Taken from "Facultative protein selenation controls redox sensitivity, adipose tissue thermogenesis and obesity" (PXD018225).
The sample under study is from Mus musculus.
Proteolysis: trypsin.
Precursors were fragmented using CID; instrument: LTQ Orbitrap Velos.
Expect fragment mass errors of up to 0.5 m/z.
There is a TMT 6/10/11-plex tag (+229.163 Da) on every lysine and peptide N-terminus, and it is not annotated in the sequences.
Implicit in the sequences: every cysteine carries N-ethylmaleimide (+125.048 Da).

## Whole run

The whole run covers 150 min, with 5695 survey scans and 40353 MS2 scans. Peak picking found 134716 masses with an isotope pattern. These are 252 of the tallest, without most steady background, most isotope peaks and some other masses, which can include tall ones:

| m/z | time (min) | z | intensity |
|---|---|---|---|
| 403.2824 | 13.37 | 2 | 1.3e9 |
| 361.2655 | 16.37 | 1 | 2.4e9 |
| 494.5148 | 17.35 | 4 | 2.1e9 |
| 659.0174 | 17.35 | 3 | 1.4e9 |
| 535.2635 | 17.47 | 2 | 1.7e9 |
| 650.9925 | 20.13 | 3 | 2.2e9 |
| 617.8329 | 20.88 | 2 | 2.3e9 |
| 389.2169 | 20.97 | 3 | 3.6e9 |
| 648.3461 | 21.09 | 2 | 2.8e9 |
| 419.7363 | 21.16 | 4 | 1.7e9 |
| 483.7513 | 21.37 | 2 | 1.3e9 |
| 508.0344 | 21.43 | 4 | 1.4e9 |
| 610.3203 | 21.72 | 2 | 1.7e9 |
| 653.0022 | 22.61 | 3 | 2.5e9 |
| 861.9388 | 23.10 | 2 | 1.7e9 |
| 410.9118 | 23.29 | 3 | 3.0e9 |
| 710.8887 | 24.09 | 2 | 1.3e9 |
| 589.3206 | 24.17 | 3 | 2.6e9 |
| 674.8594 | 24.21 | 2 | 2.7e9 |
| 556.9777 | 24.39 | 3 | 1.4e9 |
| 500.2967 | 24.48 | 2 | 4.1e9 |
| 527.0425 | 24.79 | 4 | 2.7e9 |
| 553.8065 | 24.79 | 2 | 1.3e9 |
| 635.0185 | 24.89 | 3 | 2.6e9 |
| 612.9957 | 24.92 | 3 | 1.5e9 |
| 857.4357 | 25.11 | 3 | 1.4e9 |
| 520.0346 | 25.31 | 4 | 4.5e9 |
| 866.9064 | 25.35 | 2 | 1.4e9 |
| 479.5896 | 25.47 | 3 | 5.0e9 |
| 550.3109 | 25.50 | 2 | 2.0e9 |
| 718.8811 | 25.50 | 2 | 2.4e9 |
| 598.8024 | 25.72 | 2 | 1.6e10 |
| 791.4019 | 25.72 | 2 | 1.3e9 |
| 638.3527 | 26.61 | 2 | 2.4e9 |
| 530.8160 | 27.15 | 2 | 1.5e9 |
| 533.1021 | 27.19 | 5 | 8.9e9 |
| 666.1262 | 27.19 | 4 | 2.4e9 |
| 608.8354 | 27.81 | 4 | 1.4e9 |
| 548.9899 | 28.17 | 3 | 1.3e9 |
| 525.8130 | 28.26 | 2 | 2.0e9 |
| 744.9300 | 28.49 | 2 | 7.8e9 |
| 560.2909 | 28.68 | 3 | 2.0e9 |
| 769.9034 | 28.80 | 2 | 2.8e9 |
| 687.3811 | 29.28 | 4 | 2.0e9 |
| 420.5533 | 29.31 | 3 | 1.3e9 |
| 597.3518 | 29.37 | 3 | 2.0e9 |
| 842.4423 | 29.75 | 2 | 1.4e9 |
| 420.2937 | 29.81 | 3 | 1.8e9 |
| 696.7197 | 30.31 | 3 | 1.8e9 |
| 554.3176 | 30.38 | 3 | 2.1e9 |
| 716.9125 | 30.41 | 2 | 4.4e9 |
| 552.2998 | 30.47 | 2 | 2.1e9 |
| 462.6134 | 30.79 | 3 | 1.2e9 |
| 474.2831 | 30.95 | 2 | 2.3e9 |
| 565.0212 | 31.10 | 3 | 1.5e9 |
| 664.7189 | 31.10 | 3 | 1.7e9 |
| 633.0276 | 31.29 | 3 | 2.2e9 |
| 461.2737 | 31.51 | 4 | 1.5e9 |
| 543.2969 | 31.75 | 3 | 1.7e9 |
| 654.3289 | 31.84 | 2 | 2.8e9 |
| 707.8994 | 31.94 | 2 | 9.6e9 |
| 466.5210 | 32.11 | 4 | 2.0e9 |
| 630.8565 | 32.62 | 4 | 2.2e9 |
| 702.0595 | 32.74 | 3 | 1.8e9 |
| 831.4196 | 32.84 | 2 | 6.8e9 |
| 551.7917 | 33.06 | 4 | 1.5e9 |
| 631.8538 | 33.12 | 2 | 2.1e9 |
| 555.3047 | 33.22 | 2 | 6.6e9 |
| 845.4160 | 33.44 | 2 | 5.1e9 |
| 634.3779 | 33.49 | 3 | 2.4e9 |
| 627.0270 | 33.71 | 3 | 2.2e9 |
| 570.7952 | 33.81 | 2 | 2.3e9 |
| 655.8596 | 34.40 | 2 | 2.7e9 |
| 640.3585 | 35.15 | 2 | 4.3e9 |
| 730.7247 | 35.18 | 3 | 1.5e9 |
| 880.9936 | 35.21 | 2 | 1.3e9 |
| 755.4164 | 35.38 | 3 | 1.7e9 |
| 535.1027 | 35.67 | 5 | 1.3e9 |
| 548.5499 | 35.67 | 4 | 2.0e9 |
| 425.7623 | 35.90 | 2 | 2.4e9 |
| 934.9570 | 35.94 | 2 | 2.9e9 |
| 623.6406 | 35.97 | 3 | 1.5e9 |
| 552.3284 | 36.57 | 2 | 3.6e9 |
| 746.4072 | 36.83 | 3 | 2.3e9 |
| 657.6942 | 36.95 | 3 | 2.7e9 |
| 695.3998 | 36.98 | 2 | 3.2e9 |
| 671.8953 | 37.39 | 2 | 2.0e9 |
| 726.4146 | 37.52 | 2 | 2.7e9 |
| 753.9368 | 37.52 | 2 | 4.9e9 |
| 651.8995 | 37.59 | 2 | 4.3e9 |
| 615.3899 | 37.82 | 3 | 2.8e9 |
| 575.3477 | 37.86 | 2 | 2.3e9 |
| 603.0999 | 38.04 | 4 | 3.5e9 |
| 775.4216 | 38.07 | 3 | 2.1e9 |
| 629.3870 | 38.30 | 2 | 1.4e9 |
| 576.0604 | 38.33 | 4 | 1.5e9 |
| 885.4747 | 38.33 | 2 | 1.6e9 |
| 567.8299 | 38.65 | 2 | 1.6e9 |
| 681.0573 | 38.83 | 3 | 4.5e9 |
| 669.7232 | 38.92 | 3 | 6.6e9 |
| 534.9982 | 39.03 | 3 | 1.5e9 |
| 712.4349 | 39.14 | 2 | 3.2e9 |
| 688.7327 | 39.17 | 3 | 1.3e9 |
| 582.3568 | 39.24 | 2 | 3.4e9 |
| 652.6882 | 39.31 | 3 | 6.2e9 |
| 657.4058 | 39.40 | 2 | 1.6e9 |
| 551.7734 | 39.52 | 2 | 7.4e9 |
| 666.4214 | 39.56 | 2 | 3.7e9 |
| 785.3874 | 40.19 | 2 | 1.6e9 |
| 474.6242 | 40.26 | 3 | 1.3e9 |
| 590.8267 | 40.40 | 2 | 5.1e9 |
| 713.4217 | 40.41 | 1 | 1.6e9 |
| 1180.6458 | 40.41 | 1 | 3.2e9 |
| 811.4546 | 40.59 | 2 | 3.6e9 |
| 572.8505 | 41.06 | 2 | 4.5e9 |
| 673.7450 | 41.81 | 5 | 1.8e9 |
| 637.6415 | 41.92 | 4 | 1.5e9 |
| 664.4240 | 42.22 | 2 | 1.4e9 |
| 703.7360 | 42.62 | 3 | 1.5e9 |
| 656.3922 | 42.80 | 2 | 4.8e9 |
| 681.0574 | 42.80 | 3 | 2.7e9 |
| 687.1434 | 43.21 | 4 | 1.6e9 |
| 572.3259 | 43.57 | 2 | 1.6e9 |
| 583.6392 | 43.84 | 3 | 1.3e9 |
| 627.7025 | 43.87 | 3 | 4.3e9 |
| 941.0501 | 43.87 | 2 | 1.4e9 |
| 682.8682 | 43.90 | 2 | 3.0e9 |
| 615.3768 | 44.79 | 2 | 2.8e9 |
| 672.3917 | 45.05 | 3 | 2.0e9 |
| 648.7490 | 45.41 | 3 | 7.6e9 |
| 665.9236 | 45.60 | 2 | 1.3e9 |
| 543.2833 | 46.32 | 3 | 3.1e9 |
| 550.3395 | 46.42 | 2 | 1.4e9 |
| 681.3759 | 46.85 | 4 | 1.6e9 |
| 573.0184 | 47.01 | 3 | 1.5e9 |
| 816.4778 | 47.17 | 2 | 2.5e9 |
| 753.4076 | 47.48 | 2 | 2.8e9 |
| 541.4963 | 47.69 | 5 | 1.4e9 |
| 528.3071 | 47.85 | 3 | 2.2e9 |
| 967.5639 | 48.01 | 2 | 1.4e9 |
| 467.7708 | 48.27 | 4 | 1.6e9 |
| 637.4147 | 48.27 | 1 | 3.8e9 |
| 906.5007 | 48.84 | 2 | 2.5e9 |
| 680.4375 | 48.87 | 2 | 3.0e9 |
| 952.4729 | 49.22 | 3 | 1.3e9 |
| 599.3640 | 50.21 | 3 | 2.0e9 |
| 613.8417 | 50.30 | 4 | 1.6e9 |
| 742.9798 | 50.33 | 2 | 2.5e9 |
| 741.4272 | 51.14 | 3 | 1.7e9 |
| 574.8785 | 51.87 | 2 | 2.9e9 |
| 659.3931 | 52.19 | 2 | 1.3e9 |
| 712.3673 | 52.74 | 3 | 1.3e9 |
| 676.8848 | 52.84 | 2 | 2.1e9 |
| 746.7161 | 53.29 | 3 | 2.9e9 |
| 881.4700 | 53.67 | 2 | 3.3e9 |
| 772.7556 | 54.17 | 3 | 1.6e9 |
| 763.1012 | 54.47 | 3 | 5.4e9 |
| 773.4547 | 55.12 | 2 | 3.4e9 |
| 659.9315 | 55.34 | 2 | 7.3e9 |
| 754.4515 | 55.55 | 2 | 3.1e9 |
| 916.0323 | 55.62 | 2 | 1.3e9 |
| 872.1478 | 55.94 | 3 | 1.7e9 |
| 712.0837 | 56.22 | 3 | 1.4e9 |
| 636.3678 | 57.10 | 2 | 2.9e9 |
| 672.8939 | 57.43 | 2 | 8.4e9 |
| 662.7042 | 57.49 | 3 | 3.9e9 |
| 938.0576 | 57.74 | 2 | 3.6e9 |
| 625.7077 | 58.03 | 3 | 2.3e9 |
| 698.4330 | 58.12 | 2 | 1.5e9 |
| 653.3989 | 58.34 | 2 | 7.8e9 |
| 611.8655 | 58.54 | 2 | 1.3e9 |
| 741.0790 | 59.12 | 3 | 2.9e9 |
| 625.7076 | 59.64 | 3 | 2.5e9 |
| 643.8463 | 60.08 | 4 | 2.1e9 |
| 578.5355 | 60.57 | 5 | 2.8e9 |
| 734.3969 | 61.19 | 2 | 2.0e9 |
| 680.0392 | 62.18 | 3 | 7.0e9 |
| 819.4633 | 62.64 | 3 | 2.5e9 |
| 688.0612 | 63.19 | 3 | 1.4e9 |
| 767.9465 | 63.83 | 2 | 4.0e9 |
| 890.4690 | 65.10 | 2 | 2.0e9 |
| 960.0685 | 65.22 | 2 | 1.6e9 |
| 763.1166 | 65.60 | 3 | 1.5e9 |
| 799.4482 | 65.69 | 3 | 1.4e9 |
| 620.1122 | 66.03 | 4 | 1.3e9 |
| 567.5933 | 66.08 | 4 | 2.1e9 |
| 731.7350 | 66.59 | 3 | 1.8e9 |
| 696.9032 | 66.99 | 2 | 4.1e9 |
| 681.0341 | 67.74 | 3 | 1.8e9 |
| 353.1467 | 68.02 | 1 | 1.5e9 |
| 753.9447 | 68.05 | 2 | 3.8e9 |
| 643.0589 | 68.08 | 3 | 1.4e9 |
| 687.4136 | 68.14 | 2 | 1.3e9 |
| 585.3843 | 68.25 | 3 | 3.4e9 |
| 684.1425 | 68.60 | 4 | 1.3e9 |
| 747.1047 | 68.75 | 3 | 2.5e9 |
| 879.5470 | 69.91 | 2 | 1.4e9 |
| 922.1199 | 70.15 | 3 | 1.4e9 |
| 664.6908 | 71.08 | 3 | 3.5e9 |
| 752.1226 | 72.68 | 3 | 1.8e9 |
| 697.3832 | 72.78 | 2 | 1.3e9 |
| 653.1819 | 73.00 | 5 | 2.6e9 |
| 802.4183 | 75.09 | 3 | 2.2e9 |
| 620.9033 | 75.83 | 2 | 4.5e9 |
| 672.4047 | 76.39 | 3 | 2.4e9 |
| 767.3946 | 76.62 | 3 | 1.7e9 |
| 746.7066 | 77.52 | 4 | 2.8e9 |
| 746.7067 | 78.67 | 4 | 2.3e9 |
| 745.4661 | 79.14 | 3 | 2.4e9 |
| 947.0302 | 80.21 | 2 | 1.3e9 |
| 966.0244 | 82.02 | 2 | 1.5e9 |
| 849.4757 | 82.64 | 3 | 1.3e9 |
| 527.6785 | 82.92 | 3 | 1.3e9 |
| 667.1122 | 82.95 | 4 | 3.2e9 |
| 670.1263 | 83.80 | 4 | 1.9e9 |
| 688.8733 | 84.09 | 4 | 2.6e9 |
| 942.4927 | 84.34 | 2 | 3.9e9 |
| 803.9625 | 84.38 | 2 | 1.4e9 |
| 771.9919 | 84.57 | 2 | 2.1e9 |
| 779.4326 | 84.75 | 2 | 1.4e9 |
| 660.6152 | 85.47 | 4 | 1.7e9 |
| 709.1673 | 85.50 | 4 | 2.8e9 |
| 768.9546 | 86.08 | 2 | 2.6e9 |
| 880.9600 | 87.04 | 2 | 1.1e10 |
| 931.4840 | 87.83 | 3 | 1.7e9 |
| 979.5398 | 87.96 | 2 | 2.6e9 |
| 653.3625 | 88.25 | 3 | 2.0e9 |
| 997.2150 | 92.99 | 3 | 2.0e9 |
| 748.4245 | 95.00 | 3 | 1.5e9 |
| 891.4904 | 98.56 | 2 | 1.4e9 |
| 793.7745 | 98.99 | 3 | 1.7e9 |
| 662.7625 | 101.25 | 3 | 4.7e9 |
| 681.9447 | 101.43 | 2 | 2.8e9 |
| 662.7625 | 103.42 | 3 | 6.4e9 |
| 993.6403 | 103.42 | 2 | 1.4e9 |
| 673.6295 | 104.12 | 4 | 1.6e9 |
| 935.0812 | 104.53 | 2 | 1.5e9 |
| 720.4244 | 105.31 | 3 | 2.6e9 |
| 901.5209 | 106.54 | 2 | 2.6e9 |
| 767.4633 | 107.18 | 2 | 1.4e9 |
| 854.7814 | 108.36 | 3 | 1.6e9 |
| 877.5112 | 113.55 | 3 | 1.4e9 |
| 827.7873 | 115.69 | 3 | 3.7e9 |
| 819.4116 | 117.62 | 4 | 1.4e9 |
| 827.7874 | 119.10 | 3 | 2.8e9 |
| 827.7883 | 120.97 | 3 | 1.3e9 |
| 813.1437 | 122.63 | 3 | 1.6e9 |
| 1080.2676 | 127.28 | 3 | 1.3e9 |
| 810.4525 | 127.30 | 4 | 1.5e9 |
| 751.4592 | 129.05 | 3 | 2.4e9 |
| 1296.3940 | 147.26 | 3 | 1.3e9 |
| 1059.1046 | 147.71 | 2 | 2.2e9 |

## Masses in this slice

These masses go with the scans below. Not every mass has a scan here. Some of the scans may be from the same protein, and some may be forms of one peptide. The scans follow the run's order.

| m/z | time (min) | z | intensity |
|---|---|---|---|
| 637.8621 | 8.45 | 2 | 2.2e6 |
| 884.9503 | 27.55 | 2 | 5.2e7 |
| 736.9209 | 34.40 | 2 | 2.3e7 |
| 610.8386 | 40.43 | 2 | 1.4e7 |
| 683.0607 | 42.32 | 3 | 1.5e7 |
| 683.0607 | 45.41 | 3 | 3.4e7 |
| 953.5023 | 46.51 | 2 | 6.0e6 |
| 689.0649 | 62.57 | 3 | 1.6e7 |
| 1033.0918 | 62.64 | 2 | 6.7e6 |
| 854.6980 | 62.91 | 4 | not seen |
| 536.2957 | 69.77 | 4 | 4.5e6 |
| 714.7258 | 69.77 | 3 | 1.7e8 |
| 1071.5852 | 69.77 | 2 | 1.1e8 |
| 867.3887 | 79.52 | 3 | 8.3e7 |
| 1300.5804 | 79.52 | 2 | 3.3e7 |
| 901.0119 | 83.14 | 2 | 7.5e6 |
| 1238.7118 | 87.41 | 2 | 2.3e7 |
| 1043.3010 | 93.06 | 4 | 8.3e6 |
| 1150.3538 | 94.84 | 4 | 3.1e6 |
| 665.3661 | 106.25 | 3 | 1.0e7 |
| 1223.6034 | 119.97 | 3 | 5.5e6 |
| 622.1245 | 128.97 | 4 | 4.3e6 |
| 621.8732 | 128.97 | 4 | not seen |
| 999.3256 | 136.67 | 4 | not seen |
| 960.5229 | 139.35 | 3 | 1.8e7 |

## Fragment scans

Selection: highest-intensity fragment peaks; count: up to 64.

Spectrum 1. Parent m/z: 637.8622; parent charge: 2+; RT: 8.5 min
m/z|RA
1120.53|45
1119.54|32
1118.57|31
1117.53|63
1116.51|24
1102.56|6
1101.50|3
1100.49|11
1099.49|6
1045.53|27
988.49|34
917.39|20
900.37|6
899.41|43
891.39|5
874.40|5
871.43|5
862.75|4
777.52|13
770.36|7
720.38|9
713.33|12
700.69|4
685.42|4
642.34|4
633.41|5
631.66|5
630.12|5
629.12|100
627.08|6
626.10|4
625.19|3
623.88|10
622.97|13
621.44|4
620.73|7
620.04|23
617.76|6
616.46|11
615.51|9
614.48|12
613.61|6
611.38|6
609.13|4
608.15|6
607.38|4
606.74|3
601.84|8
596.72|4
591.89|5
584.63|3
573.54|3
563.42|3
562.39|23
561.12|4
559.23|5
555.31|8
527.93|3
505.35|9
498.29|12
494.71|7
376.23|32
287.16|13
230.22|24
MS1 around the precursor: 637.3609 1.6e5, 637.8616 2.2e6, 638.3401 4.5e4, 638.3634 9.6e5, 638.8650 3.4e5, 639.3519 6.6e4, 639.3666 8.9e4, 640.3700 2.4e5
Top hit: GPNGSAGEK - 0.99
From: Collagen alpha-1(XV) chain (Col15a1, O35206)
Peak identities:
  287.16 b1
  376.23 y1
  494.71 y8(2+)
  498.29 b3
  505.35 y2
  555.31 b4
  562.39 y3
  563.42 y3 iso1
  625.19 b5-NH3
  629.12 precursor-H2O(2+)
  633.41 y4
  642.34 b5
  713.33 b6
  720.38 y5
  770.36 b7
  777.52 y6
  871.43 a8
  874.40 y7-NH3
  891.39 y7
  899.41 b8
  900.37 b8 iso1
  988.49 y8

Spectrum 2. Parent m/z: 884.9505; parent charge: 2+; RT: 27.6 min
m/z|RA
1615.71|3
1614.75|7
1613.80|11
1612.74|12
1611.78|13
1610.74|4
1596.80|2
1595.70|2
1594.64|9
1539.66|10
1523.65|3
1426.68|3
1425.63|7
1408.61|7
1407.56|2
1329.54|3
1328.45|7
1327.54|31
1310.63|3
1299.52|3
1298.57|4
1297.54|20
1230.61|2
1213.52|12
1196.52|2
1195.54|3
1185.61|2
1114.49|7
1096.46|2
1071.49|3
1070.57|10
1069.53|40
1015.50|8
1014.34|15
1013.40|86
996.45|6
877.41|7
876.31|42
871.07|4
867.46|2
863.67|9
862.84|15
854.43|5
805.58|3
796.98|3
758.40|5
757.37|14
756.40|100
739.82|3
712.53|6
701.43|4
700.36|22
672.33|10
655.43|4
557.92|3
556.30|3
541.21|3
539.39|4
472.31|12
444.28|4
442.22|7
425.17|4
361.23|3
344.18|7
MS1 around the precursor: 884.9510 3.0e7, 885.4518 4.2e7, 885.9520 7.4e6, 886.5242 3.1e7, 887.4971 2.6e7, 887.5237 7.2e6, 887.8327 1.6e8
Top hit: NQCPTDTVNPVAR - 0.99
From: Growth factor receptor-bound protein 10 (Grb10, Q60760)
Peak identities:
  344.18 b1
  425.17 y4-NH3
  442.22 y4
  444.28 a2
  472.31 b2
  556.30 y5
  655.43 y6
  672.33 a3
  700.36 b3
  701.43 b3 iso1
  756.40 y7
  757.37 y7 iso1
  854.43 y8-NH3
  876.31 precursor-H2O(2+)
  996.45 b6-NH3
  1013.40 b6
  1014.34 b6 iso1
  1069.53 y10
  1070.57 y10 iso1
  1096.46 b7-H2O
  1114.49 b7
  1185.61 a8
  1195.54 b8-H2O
  1213.52 b8
  1297.54 y11
  1298.57 y11 iso1
  1310.63 b9-NH3
  1327.54 b9
  1328.45 b9 iso1
  1408.61 y12-NH3
  1425.63 y12
  1426.68 y12 iso1
  1523.65 b11
  1594.64 b12
  1595.70 b12 iso1

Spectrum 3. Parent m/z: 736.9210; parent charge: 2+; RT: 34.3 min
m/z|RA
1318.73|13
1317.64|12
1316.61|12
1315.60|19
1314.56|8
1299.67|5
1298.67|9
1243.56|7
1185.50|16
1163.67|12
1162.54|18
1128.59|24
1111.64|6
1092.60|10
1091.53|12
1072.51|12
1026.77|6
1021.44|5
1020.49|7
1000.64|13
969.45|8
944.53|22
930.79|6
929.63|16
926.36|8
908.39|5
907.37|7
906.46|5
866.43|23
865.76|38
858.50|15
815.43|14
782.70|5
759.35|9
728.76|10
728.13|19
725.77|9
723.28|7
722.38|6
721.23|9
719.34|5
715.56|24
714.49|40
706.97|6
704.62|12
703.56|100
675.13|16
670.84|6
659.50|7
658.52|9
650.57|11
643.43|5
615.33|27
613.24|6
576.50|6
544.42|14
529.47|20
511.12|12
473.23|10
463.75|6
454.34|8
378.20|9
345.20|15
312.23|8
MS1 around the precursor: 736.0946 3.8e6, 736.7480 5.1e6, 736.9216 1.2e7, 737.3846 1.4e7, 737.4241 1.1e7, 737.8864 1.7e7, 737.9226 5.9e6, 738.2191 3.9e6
Top hit: DQAAVTEQLLR - 0.99
From: Dehydrodolichyl diphosphate synthase complex subunit Dhdds (Dhdds, Q99KU1)
Peak identities:
  345.20 b1
  473.23 b2
  529.47 y4
  544.42 b3
  615.33 b4
  658.52 y5
  714.49 b5
  715.56 b5 iso1
  728.13 precursor-H2O(2+)
  728.76 precursor-NH3(2+)
  759.35 y6
  815.43 b6
  858.50 y7
  926.36 b7-H2O
  929.63 y8
  930.79 y8 iso1
  944.53 b7
  1000.64 y9
  1072.51 b8
  1111.64 y10-NH3
  1128.59 y10
  1185.50 b9
  1298.67 b10
  1299.67 b10 iso1

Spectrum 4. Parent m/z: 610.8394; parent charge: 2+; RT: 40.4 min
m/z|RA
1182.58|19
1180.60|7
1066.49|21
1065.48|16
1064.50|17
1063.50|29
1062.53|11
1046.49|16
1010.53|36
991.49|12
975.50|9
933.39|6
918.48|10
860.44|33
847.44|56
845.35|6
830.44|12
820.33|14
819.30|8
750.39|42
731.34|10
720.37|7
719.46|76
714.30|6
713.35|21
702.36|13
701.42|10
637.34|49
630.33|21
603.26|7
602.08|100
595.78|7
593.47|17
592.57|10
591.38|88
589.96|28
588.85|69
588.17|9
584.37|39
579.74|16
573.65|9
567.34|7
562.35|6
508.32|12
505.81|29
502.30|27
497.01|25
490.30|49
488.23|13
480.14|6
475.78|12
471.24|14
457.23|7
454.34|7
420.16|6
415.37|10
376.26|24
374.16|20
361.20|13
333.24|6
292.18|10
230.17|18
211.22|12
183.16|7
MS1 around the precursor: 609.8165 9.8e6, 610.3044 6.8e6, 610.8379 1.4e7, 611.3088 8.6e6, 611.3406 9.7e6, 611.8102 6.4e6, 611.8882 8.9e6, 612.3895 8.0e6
Top hit: MFEIPAGAR - 0.99
From: A disintegrin and metalloproteinase with thrombospondin motifs 2 (Adamts2, Q8C9W3)
Peak identities:
  333.24 a1
  361.20 b1
  374.16 y4
  454.34 y5-NH3
  471.24 y5
  480.14 a2
  490.30 b2-H2O
  508.32 b2
  567.34 y6-NH3
  584.37 y6
  602.08 precursor-H2O(2+)
  637.34 b3
  713.35 y7
  714.30 y7 iso1
  750.39 b4
  847.44 b5
  860.44 y8
  918.48 b6
  975.50 b7
  1046.49 b8

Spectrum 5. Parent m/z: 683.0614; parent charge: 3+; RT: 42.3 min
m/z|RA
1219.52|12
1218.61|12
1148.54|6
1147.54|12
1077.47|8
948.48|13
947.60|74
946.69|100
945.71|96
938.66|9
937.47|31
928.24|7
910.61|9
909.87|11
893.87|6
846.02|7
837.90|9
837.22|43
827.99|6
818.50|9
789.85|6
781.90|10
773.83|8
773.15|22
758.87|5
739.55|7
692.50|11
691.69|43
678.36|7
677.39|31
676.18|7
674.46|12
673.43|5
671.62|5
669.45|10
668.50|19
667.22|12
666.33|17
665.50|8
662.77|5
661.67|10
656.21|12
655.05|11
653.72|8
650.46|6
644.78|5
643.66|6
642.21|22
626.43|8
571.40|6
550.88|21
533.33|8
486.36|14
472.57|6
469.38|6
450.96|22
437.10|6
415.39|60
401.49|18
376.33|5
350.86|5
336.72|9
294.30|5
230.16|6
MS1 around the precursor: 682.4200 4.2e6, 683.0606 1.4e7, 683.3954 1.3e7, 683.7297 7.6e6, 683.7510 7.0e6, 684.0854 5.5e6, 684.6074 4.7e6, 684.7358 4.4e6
Top hit: no reliable match

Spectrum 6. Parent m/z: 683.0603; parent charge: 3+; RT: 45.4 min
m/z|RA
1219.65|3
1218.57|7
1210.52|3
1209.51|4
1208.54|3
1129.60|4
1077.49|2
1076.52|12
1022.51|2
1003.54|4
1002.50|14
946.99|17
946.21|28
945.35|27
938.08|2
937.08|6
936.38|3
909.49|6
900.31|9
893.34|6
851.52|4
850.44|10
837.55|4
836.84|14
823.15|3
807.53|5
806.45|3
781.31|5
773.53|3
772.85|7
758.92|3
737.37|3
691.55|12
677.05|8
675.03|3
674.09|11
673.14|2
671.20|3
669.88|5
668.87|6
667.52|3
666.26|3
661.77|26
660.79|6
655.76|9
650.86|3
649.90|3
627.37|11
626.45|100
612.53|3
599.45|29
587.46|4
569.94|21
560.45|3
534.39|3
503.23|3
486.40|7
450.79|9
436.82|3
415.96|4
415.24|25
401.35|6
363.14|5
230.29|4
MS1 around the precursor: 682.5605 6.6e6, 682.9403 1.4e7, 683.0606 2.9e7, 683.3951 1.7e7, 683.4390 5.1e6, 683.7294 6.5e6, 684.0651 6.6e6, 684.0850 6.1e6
Top hit: KLEAAED[Dehydrated]IAYQLSR - 0.55; else KLEAAE[Dehydrated]DIAYQLSR - 0.35
These differ only in where the modification sits.
From: Prohibitin 1 (Phb1, P67778)
Peak identities (top candidate):
  415.24 b3(2+)
  450.79 b4(2+)
  503.23 y4
  587.46 b1
  599.45 b7(2+)
  655.76 b8(2+)
  666.26 y5
  674.09 y12(2+)
  677.05 precursor-H2O(3+)
  691.55 b9(2+)
  737.37 y6
  836.84 b11(2+)
  850.44 y7
  851.52 y7 iso1
  937.08 b13(2+)
  1076.52 y9
  1077.49 y9 iso1
  1218.57 y11
  1219.65 y11 iso1

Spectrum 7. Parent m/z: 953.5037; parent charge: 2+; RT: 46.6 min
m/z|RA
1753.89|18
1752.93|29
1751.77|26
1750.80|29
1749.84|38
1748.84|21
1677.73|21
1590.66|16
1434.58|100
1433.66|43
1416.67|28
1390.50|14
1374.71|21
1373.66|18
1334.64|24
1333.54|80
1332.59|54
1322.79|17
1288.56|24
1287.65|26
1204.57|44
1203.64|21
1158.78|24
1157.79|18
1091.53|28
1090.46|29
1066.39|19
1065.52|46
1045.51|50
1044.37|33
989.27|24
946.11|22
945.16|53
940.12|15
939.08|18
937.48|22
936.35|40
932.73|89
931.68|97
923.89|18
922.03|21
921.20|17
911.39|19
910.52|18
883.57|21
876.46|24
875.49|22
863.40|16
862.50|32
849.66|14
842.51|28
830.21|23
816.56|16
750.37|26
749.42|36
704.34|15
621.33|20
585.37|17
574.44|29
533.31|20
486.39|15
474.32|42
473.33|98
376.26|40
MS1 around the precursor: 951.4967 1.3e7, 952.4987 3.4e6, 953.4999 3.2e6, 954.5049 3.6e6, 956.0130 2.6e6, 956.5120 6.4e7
Top hit: SSESELCIETPK - 0.99
From: E3 ubiquitin-protein ligase HUWE1 (Huwe1, Q7TMY8)
Peak identities:
  376.26 y1 or a2
  473.33 y2
  474.32 y2 iso1
  533.31 b3
  574.44 y3
  749.42 b5
  816.56 y5
  862.50 b6
  863.40 b6 iso1
  1044.37 y6
  1090.46 b7
  1157.79 y7
  1203.64 b8
  1332.59 b9
  1373.66 y9
  1433.66 b10

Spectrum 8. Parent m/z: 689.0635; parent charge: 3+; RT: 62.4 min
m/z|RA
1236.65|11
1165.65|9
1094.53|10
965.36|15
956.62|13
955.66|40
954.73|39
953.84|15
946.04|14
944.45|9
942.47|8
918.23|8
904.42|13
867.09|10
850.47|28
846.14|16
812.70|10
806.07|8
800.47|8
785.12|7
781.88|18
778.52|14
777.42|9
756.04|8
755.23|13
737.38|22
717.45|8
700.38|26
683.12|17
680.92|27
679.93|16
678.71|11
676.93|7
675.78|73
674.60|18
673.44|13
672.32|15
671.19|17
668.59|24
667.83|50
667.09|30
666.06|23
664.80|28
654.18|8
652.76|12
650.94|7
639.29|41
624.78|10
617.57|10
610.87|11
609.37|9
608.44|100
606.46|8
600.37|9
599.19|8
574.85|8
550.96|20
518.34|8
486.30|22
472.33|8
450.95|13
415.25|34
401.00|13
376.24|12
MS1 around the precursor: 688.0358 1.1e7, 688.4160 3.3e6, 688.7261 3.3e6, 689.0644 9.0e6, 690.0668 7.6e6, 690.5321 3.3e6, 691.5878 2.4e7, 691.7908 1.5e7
Top hit: KLEAAEDIAYQLSR - 0.99
From: Prohibitin 1 (Phb1, P67778)
Peak identities:
  415.25 b3(2+)
  450.95 b4(2+)
  486.30 b5(2+) or y4-NH3
  550.96 b6(2+)
  608.44 b7(2+)
  664.80 b8(2+)
  666.06 y5
  700.38 b2 or b9(2+)
  737.38 y6
  781.88 b10(2+)
  846.14 b11(2+)
  850.47 y7
  946.04 b13(2+)
  965.36 y8
  1094.53 y9
  1165.65 y10
  1236.65 y11

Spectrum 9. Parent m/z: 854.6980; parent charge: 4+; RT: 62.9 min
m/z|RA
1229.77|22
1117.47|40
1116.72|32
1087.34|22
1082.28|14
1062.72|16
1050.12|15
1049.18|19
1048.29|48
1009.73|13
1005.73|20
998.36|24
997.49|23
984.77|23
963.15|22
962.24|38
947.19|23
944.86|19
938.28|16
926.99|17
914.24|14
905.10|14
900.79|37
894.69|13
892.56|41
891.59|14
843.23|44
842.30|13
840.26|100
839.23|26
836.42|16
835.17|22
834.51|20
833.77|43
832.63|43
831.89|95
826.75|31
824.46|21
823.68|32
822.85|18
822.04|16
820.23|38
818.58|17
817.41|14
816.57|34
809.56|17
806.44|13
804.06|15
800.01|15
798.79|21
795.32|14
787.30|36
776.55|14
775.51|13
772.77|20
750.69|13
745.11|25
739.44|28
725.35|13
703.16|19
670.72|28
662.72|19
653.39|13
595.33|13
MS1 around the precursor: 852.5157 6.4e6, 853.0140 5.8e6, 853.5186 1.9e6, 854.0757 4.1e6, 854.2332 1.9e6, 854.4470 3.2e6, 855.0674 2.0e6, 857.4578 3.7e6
Top hit: unidentified

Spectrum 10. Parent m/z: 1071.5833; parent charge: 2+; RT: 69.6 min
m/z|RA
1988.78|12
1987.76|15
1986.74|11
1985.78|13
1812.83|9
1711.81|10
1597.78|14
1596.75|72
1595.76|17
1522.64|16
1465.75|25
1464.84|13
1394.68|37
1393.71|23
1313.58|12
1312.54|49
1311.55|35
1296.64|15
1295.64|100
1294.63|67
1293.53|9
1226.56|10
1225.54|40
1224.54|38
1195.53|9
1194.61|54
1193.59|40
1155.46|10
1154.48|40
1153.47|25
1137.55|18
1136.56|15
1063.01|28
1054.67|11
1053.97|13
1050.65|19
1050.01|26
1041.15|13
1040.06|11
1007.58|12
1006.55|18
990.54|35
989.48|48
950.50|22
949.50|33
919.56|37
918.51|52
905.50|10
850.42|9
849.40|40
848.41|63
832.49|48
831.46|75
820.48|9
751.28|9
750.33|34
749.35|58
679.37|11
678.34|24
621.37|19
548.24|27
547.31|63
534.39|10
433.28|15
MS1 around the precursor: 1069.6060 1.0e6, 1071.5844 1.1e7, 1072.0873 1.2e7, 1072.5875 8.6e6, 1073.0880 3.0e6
Top hit: TTDMAVTGFASPLSTGK - 0.99
From: Collagen alpha-1(XV) chain (Col15a1, O35206)
Peak identities:
  433.28 y2
  534.39 y3
  547.31 b3
  548.24 b3 iso1
  621.37 y4
  678.34 b4
  679.37 b4 iso1
  749.35 b5
  750.33 b5 iso1
  820.48 a6
  831.46 y6
  832.49 y6 iso1
  848.41 b6
  849.40 b6 iso1
  918.51 y7
  919.56 y7 iso1
  949.50 b7
  950.50 b7 iso1
  989.48 y8
  990.54 y8 iso1
  1006.55 b8
  1007.58 b8 iso1
  1136.56 y9
  1153.47 b9
  1193.59 y10
  1224.54 b10
  1293.53 b11-H2O
  1294.63 y11
  1311.55 b11
  1393.71 y12
  1464.84 y13
  1595.76 y14

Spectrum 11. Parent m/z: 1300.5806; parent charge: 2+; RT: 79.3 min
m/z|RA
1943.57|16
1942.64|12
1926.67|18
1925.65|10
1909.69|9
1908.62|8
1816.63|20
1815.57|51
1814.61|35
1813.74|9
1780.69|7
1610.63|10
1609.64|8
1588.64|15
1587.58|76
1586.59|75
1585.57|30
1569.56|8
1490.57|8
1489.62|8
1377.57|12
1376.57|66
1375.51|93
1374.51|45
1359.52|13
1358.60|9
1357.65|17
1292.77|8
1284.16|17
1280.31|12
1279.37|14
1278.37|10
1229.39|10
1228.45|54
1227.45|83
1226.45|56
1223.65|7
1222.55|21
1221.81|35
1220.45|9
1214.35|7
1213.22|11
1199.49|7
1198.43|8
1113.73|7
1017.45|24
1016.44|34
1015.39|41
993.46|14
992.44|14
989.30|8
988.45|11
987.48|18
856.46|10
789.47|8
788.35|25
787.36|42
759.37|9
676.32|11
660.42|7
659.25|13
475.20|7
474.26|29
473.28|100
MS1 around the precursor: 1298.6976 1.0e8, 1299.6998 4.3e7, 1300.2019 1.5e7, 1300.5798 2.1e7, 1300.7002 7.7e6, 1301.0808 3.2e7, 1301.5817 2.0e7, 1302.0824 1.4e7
Top hit: AGDWQCPNPGCGNQNFAWR - 0.90
From: RNA-binding protein EWS (Ewsr1, Q61545)
Peak identities:
  473.28 b3
  474.26 b3 iso1
  659.25 b4
  660.42 b4 iso1
  676.32 y5-NH3
  759.37 a5
  787.36 b5
  788.35 b5 iso1
  987.48 a6
  992.44 y8
  1015.39 b6
  1198.43 a8
  1220.45 y9
  1226.45 b8
  1374.51 y11
  1585.57 y13
  1813.74 y14

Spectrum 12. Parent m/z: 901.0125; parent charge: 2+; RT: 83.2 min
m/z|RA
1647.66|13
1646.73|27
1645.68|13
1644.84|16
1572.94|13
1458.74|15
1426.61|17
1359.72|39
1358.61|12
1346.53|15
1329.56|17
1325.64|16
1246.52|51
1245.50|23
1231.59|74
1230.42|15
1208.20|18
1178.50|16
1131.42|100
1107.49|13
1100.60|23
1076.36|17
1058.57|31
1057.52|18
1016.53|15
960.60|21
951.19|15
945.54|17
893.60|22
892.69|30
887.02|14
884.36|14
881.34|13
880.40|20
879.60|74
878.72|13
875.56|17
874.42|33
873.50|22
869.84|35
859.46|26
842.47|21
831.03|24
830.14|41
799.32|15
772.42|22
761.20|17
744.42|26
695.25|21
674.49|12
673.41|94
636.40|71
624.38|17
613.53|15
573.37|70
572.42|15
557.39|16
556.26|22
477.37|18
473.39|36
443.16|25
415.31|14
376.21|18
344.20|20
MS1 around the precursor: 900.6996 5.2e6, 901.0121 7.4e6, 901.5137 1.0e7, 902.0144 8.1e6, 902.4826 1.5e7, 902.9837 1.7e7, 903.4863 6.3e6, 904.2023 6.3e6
Top hit: NVLGMSQFAFTK - 0.90
From: Transmembrane protein 131-like (Tmem131l, Q3U3D7)
Peak identities:
  344.20 b1
  376.21 y1
  415.31 a2
  443.16 b2
  477.37 y2
  556.26 b3
  624.38 y3
  695.25 y4
  744.42 b5
  842.47 y5
  1057.52 y7
  1245.50 y9
  1358.61 y10

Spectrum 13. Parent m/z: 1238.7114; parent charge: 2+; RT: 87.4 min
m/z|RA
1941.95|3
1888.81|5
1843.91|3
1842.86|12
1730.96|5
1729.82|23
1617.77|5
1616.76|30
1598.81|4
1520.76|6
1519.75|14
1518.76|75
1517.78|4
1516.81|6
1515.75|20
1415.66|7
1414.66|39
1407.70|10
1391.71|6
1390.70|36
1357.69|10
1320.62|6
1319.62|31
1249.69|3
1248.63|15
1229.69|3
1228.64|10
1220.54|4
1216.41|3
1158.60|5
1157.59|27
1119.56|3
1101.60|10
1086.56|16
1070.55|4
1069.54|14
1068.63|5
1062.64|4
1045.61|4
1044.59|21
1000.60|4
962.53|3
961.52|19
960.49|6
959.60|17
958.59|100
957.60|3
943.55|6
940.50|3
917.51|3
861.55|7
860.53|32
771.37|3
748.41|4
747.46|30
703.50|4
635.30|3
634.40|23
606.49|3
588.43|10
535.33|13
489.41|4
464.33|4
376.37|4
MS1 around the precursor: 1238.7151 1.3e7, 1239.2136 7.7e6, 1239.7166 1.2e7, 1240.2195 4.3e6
Top hit: AYAVILTTGEAAQPSADVLK - 0.99
From: Receptor-type tyrosine-protein phosphatase eta (Ptprj, Q64455)
Peak identities:
  376.37 y1
  464.33 b2
  489.41 y2
  535.33 b3
  588.43 y3
  634.40 b4
  635.30 b4 iso1
  703.50 y4
  747.46 b5
  748.41 b5 iso1
  860.53 b6
  940.50 y7-H2O
  943.55 b7-H2O
  958.59 y7
  959.60 y7 iso1
  961.52 b7
  962.53 b7 iso1
  1044.59 b8-H2O
  1045.61 b8-H2O iso1
  1062.64 b8
  1068.63 y8-H2O
  1069.54 y8-NH3
  1070.55 y8-NH3 iso1
  1086.56 y8
  1101.60 b9-H2O
  1119.56 b9
  1157.59 y9
  1158.60 y9 iso1
  1220.54 a10
  1228.64 y10
  1248.63 b10
  1249.69 b10 iso1
  1319.62 b11
  1320.62 b11 iso1
  1357.69 y11
  1390.70 b12
  1391.71 b12 iso1
  1414.66 y12
  1415.66 y12 iso1
  1515.75 y13
  1516.81 y13 iso1
  1518.76 b13
  1519.75 b13 iso1
  1616.76 y14
  1617.77 y14 iso1
  1729.82 y15
  1730.96 y15 iso1
  1842.86 y16
  1843.91 y16 iso1
  1888.81 b17
  1941.95 y17

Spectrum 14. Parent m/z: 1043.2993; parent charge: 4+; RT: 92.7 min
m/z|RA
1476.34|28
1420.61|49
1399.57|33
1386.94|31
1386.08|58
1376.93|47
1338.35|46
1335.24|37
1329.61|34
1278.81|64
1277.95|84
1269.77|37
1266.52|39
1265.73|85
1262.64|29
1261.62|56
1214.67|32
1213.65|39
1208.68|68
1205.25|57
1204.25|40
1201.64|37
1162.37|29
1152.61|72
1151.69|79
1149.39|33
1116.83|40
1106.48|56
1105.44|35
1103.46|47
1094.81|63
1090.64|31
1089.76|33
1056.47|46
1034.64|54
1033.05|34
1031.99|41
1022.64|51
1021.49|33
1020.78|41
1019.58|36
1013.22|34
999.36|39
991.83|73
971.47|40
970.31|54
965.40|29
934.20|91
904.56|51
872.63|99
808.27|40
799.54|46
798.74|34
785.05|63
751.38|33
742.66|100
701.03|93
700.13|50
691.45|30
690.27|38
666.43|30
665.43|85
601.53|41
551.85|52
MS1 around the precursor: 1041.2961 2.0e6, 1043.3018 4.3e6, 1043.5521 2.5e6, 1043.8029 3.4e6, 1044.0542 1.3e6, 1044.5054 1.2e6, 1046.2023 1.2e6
Top hit: KEEQEVQATLESEEVDLNAGLHGNWTLENAK at M+1 - 0.85; else another sequence or form - 0.15
From: ATP-dependent RNA helicase A (Dhx9, E9QNN1)
Peak identities:
  601.53 b6(2+)
  690.27 y4
  701.03 b8(2+)
  872.63 b11(2+)
  904.56 y6
  934.20 y15(2+)
  991.83 y16(2+)
  1094.81 b15(2+)
  1105.44 y18(2+)
  1201.64 b6
  1208.68 b17(2+)
  1213.65 y20(2+)
  1261.62 y9
  1262.64 y9 iso1
  1265.73 b18(2+)
  1329.61 b20(2+) or b7
  1386.08 b21(2+)
  1420.61 y24(2+)

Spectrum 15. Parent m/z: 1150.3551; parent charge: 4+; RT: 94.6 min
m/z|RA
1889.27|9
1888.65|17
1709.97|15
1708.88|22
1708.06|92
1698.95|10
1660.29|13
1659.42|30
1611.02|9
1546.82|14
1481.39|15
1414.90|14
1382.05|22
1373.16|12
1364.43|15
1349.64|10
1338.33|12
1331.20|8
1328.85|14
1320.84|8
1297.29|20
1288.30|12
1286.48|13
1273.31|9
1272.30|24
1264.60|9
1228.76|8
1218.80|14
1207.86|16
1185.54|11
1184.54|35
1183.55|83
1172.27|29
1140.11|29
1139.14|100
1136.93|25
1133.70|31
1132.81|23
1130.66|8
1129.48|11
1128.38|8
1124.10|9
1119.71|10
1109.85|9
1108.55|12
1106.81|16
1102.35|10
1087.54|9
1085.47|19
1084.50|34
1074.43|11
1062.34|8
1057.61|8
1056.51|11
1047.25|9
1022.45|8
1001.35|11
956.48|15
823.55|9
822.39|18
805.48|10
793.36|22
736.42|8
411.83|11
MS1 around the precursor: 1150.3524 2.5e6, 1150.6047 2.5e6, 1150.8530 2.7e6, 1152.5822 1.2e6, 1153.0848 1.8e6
Top hit: LYTEGYQVPPGATYTAIEAPKGEFGVYLVSDGSSRPYR at M+1 - 0.90
From: NADH dehydrogenase [ubiquinone] iron-sulfur protein 2, mitochondrial (Ndufs2, Q91WD5)
Peak identities:
  411.83 y7(2+)
  736.42 b4
  793.36 b5
  805.48 y20(3+) or y7-NH3
  822.39 y7
  823.55 y7 iso1
  956.48 b6
  1056.51 a7
  1074.43 y28(3+)
  1084.50 b7
  1085.47 b7 iso1
  1106.81 y29(3+)
  1128.38 b19(2+)
  1139.14 y30(3+)
  1172.27 y19(2+) or y31(3+)
  1183.55 b8
  1184.54 b8 iso1
  1207.86 y20(2+)
  1272.30 y21(2+)
  1328.85 y22(2+)
  1331.20 y35(3+)
  1349.64 a10
  1364.43 y23(2+)
  1414.90 y24(2+)
  1546.82 y26(2+)
  1611.02 y28(2+)
  1659.42 y29(2+)
  1698.95 y30-H2O(2+)
  1708.06 y30(2+)
  1888.65 b31(2+)

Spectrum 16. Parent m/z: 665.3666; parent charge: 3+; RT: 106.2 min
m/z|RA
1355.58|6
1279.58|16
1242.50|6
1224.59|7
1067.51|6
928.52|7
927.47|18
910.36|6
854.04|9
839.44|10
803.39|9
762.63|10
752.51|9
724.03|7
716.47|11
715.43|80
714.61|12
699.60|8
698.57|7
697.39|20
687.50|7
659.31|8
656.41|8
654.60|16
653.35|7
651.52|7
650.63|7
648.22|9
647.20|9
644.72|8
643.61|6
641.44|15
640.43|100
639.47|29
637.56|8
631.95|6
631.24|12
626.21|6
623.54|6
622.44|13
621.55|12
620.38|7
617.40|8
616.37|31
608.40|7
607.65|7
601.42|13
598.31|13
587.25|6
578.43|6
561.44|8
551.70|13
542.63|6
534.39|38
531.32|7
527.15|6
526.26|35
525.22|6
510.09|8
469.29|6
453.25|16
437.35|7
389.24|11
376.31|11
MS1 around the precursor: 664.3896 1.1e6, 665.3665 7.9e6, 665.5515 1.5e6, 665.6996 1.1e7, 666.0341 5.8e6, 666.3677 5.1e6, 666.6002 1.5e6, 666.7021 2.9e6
Top hit: LWSVPDCSLLHTLR - 0.99
From: U4/U6 small nuclear ribonucleoprotein Prp4 (Prpf4, Q9DAW6)
Peak identities:
  389.24 y3
  526.26 y4
  527.15 y4 iso1
  534.39 y8(2+)
  578.43 b7(2+)
  598.31 b3-H2O
  616.37 b3
  617.40 b3 iso1
  639.47 y5
  640.43 y10(2+)
  659.31 precursor-H2O(3+)
  697.39 b4-H2O
  698.57 b4-H2O iso1
  715.43 b4
  716.47 b4 iso1
  752.51 y6
  803.39 b11(2+)
  839.44 y7
  854.04 b12(2+)
  927.47 b6
  928.52 b6 iso1
  1067.51 y8
  1224.59 b8-H2O
  1242.50 b8
  1279.58 y10
  1355.58 b9

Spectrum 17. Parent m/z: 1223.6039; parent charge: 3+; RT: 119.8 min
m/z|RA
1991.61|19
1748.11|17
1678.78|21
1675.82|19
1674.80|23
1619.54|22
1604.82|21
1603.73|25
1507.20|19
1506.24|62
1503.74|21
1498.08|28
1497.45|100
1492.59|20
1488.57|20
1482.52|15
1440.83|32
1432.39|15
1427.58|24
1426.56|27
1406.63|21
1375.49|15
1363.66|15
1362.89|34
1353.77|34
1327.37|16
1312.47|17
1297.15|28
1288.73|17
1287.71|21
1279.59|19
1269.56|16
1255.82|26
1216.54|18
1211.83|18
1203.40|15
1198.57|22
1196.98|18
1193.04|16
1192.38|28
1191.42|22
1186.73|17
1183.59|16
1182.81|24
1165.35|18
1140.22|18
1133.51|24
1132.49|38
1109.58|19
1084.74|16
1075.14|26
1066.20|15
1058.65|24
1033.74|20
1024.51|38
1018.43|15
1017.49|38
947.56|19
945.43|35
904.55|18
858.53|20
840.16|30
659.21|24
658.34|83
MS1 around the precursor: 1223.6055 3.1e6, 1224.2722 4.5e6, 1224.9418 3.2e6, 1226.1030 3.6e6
Top hit: SDDELLDDFFHDQSTATSQAGTLSSIPTALTR - 0.99
From: E3 ubiquitin-protein ligase HUWE1 (Huwe1, Q7TMY8)
Peak identities:
  658.34 y6
  659.21 y6 iso1
  840.16 b12(2+)
  858.53 y8
  945.43 y9
  947.56 b14(2+)
  1017.49 b7
  1018.43 b7 iso1
  1024.51 b16-H2O(2+)
  1033.74 b16(2+)
  1058.65 y10
  1075.14 b17-H2O(2+)
  1132.49 b8
  1133.51 b8 iso1
  1191.42 b19(2+)
  1198.57 y12-H2O
  1216.54 y12
  1255.82 b21(2+)
  1269.56 y24(2+) or y13-H2O
  1279.59 b9
  1287.71 y13
  1288.73 y13 iso1
  1297.15 b22-H2O(2+)
  1353.77 b23-H2O(2+)
  1362.89 b23(2+)
  1406.63 b24(2+)
  1426.56 b10
  1427.58 b10 iso1
  1440.83 y27(2+)
  1497.45 y28(2+)
  1506.24 b26(2+)
  1603.73 y16
  1604.82 y16 iso1
  1619.54 y30(2+)
  1674.80 y17
  1675.82 y17 iso1
  1678.78 b12
  1748.11 b31(2+)

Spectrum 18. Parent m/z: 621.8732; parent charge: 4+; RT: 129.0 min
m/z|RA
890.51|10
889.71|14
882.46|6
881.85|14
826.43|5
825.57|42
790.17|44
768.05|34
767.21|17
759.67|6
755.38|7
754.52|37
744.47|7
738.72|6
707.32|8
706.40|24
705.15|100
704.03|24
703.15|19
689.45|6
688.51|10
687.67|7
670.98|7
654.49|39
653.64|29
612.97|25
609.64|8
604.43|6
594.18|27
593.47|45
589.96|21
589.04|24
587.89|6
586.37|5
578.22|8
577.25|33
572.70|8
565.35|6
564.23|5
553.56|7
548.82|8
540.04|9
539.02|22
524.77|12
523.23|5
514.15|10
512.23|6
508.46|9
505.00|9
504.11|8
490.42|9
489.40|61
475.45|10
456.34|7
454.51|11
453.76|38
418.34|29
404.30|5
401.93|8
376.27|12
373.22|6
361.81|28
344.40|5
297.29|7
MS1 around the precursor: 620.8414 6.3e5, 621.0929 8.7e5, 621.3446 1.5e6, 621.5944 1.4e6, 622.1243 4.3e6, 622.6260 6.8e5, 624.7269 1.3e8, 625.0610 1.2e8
Top hit: LIHELAAVYTEAIADIKR - 0.99
From: Symplekin (Sympk, Q80X82)
Peak identities:
  297.29 b3(2+)
  361.81 b4(2+)
  418.34 b5(2+)
  453.76 b6(2+)
  456.34 b2
  489.40 b7(2+)
  508.46 y7(2+)
  539.02 b8(2+)
  565.35 a3
  593.47 b3
  670.98 b10(2+)
  705.15 y10(2+)
  754.52 y11(2+)
  790.17 y12(2+)
  825.57 y13(2+)

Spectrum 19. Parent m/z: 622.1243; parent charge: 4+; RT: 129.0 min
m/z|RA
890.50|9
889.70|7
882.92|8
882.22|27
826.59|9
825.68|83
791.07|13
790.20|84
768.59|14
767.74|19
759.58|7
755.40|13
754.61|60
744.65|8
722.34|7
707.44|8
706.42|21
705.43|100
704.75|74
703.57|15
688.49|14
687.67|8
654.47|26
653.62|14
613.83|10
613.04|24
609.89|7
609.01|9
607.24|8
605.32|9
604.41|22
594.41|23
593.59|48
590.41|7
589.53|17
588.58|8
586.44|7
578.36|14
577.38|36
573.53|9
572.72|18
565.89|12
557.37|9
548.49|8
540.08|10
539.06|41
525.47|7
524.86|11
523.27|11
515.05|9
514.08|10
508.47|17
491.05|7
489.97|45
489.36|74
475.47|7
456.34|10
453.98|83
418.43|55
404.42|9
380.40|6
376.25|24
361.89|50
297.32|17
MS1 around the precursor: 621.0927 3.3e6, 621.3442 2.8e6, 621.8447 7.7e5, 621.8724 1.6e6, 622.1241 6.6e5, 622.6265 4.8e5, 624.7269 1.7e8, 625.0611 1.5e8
Top hit: LIHELAAVYTEAIADIKR at M+1 - 0.98
From: Symplekin (Sympk, Q80X82)
Peak identities:
  297.32 b3(2+)
  361.89 b4(2+)
  418.43 b5(2+)
  453.98 b6(2+)
  456.34 b2
  489.36 b7(2+)
  508.47 y7(2+)
  539.06 b8(2+)
  588.58 y14(3+)
  593.59 b3
  594.41 b3 iso1
  704.75 y10(2+)
  722.34 b4
  754.61 y11(2+)
  790.20 y12(2+)
  825.68 y13(2+)
  882.22 y14(2+)

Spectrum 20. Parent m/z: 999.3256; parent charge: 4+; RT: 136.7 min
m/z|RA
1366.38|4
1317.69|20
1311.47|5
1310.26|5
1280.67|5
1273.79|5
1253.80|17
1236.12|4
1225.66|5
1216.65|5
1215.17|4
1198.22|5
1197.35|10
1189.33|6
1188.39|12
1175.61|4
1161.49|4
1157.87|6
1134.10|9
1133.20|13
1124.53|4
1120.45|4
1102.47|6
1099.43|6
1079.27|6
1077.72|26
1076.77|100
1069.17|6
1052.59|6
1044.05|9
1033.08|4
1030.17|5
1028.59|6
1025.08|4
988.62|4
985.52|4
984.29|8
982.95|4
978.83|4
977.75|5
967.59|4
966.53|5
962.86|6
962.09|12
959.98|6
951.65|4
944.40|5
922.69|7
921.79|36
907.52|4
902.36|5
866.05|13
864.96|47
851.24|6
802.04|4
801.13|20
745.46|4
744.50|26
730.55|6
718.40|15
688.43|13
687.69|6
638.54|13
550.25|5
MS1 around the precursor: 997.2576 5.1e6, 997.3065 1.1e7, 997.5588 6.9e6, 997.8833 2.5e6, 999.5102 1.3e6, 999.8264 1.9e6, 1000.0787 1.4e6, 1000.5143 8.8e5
Top hit: TKPQSFQVILQLPPQQLGAVFDKCPELR at M+1 - 0.90
From: Symplekin (Sympk, Q80X82)
Peak identities:
  638.54 b7(2+)
  688.43 b2
  718.40 y16(3+)
  744.50 b9(2+)
  801.13 b10(2+)
  864.96 b11(2+)
  921.79 b12(2+)
  1076.77 y16(2+)
  1133.20 y17(2+)
  1188.39 y18-H2O(2+)
  1197.35 y18(2+)
  1253.80 y19(2+)
  1310.26 y20(2+)

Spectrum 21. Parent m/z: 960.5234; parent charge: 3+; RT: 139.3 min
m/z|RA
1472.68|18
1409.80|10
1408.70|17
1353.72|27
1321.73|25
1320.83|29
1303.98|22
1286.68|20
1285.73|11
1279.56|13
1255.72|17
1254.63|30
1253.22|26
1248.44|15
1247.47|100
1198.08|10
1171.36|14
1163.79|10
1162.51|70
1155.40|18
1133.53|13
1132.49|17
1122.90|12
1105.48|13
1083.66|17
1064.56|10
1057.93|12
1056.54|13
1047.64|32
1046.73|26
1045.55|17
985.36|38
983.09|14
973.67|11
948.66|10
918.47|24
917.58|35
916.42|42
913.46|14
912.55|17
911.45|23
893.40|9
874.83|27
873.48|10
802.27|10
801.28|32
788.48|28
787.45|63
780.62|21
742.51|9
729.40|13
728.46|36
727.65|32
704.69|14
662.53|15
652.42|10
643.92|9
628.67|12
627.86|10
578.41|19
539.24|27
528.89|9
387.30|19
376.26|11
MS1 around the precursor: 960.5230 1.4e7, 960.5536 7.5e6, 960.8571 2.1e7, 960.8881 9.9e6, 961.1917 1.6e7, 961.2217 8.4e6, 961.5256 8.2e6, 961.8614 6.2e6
Top hit: VLSQAPSPLYSVEFSEEPFGVIVR - 0.99
From: Lysosomal alpha-glucosidase (Gaa, P70699)
Peak identities:
  387.30 y3
  704.69 y12(2+)
  727.65 b12-H2O(2+)
  728.46 b5
  729.40 b5 iso1
  787.45 y7
  788.48 y7 iso1
  801.28 b13(2+)
  874.83 b14(2+)
  916.42 y8
  973.67 b16-H2O(2+)
  1045.55 y9
  1132.49 y10
  1133.53 y10 iso1
  1198.08 b20(2+)
  1247.47 b21(2+)
  1279.56 y11
  1285.73 b10
  1303.98 b22(2+)
  1408.70 y12
  1409.80 y12 iso1

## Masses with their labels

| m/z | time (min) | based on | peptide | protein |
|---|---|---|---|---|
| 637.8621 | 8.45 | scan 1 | GPNGSAGEK | Col15a1 |
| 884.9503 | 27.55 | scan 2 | NQCPTDTVNPVAR | Grb10 |
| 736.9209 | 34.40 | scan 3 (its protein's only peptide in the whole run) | DQAAVTEQLLR | Dhdds (rests on one peptide) |
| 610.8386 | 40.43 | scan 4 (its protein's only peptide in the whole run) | MFEIPAGAR | Adamts2 (rests on one peptide) |
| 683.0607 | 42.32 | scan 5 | unassigned | - |
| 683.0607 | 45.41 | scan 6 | KLEAAED[Dehydrated]IAYQLSR (site uncertain) | Phb1 |
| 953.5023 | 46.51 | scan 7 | SSESELCIETPK | Huwe1 |
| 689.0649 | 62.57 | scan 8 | KLEAAEDIAYQLSR | Phb1 |
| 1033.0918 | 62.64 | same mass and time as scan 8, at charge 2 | KLEAAEDIAYQLSR | Phb1 |
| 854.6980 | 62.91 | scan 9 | unassigned | - |
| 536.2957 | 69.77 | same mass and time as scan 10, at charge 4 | TTDMAVTGFASPLSTGK | Col15a1 |
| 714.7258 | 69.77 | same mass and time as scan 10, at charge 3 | TTDMAVTGFASPLSTGK | Col15a1 |
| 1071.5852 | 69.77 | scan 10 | TTDMAVTGFASPLSTGK | Col15a1 |
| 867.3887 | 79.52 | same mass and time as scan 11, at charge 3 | AGDWQCPNPGCGNQNFAWR | Ewsr1 |
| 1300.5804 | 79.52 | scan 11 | AGDWQCPNPGCGNQNFAWR | Ewsr1 |
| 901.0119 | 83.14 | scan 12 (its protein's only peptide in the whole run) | NVLGMSQFAFTK | Tmem131l (rests on one peptide) |
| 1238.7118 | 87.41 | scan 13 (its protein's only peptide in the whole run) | AYAVILTTGEAAQPSADVLK | Ptprj (rests on one peptide) |
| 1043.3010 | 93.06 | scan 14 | KEEQEVQATLESEEVDLNAGLHGNWTLENAK at M+1 | Dhx9 |
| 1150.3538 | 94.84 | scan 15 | LYTEGYQVPPGATYTAIEAPKGEFGVYLVSDGSSRPYR at M+1 | Ndufs2 |
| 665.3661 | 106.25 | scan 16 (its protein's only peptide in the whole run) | LWSVPDCSLLHTLR | Prpf4 (rests on one peptide) |
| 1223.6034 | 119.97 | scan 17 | SDDELLDDFFHDQSTATSQAGTLSSIPTALTR | Huwe1 |
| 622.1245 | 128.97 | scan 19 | LIHELAAVYTEAIADIKR at M+1 | Sympk |
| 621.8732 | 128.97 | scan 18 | LIHELAAVYTEAIADIKR | Sympk |
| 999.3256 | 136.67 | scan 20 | TKPQSFQVILQLPPQQLGAVFDKCPELR at M+1 | Sympk |
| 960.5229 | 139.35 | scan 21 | VLSQAPSPLYSVEFSEEPFGVIVR | Gaa |

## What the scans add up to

- Scans 1 and 10: 2 peptides of Collagen alpha-1(XV) chain (Col15a1, O35206). These scans cover residues 671-679 and 1323-1339 of its 1367 residues.
- Scans 7 and 17: 2 peptides of E3 ubiquitin-protein ligase HUWE1 (Huwe1, Q7TMY8). These scans cover residues 2619-2650 and 3233-3244 of its 4377 residues.
- Scans 18, 19 and 20: 2 peptides of Symplekin (Sympk, Q80X82). These scans cover residues 804-821 and 1045-1072 of its 1288 residues.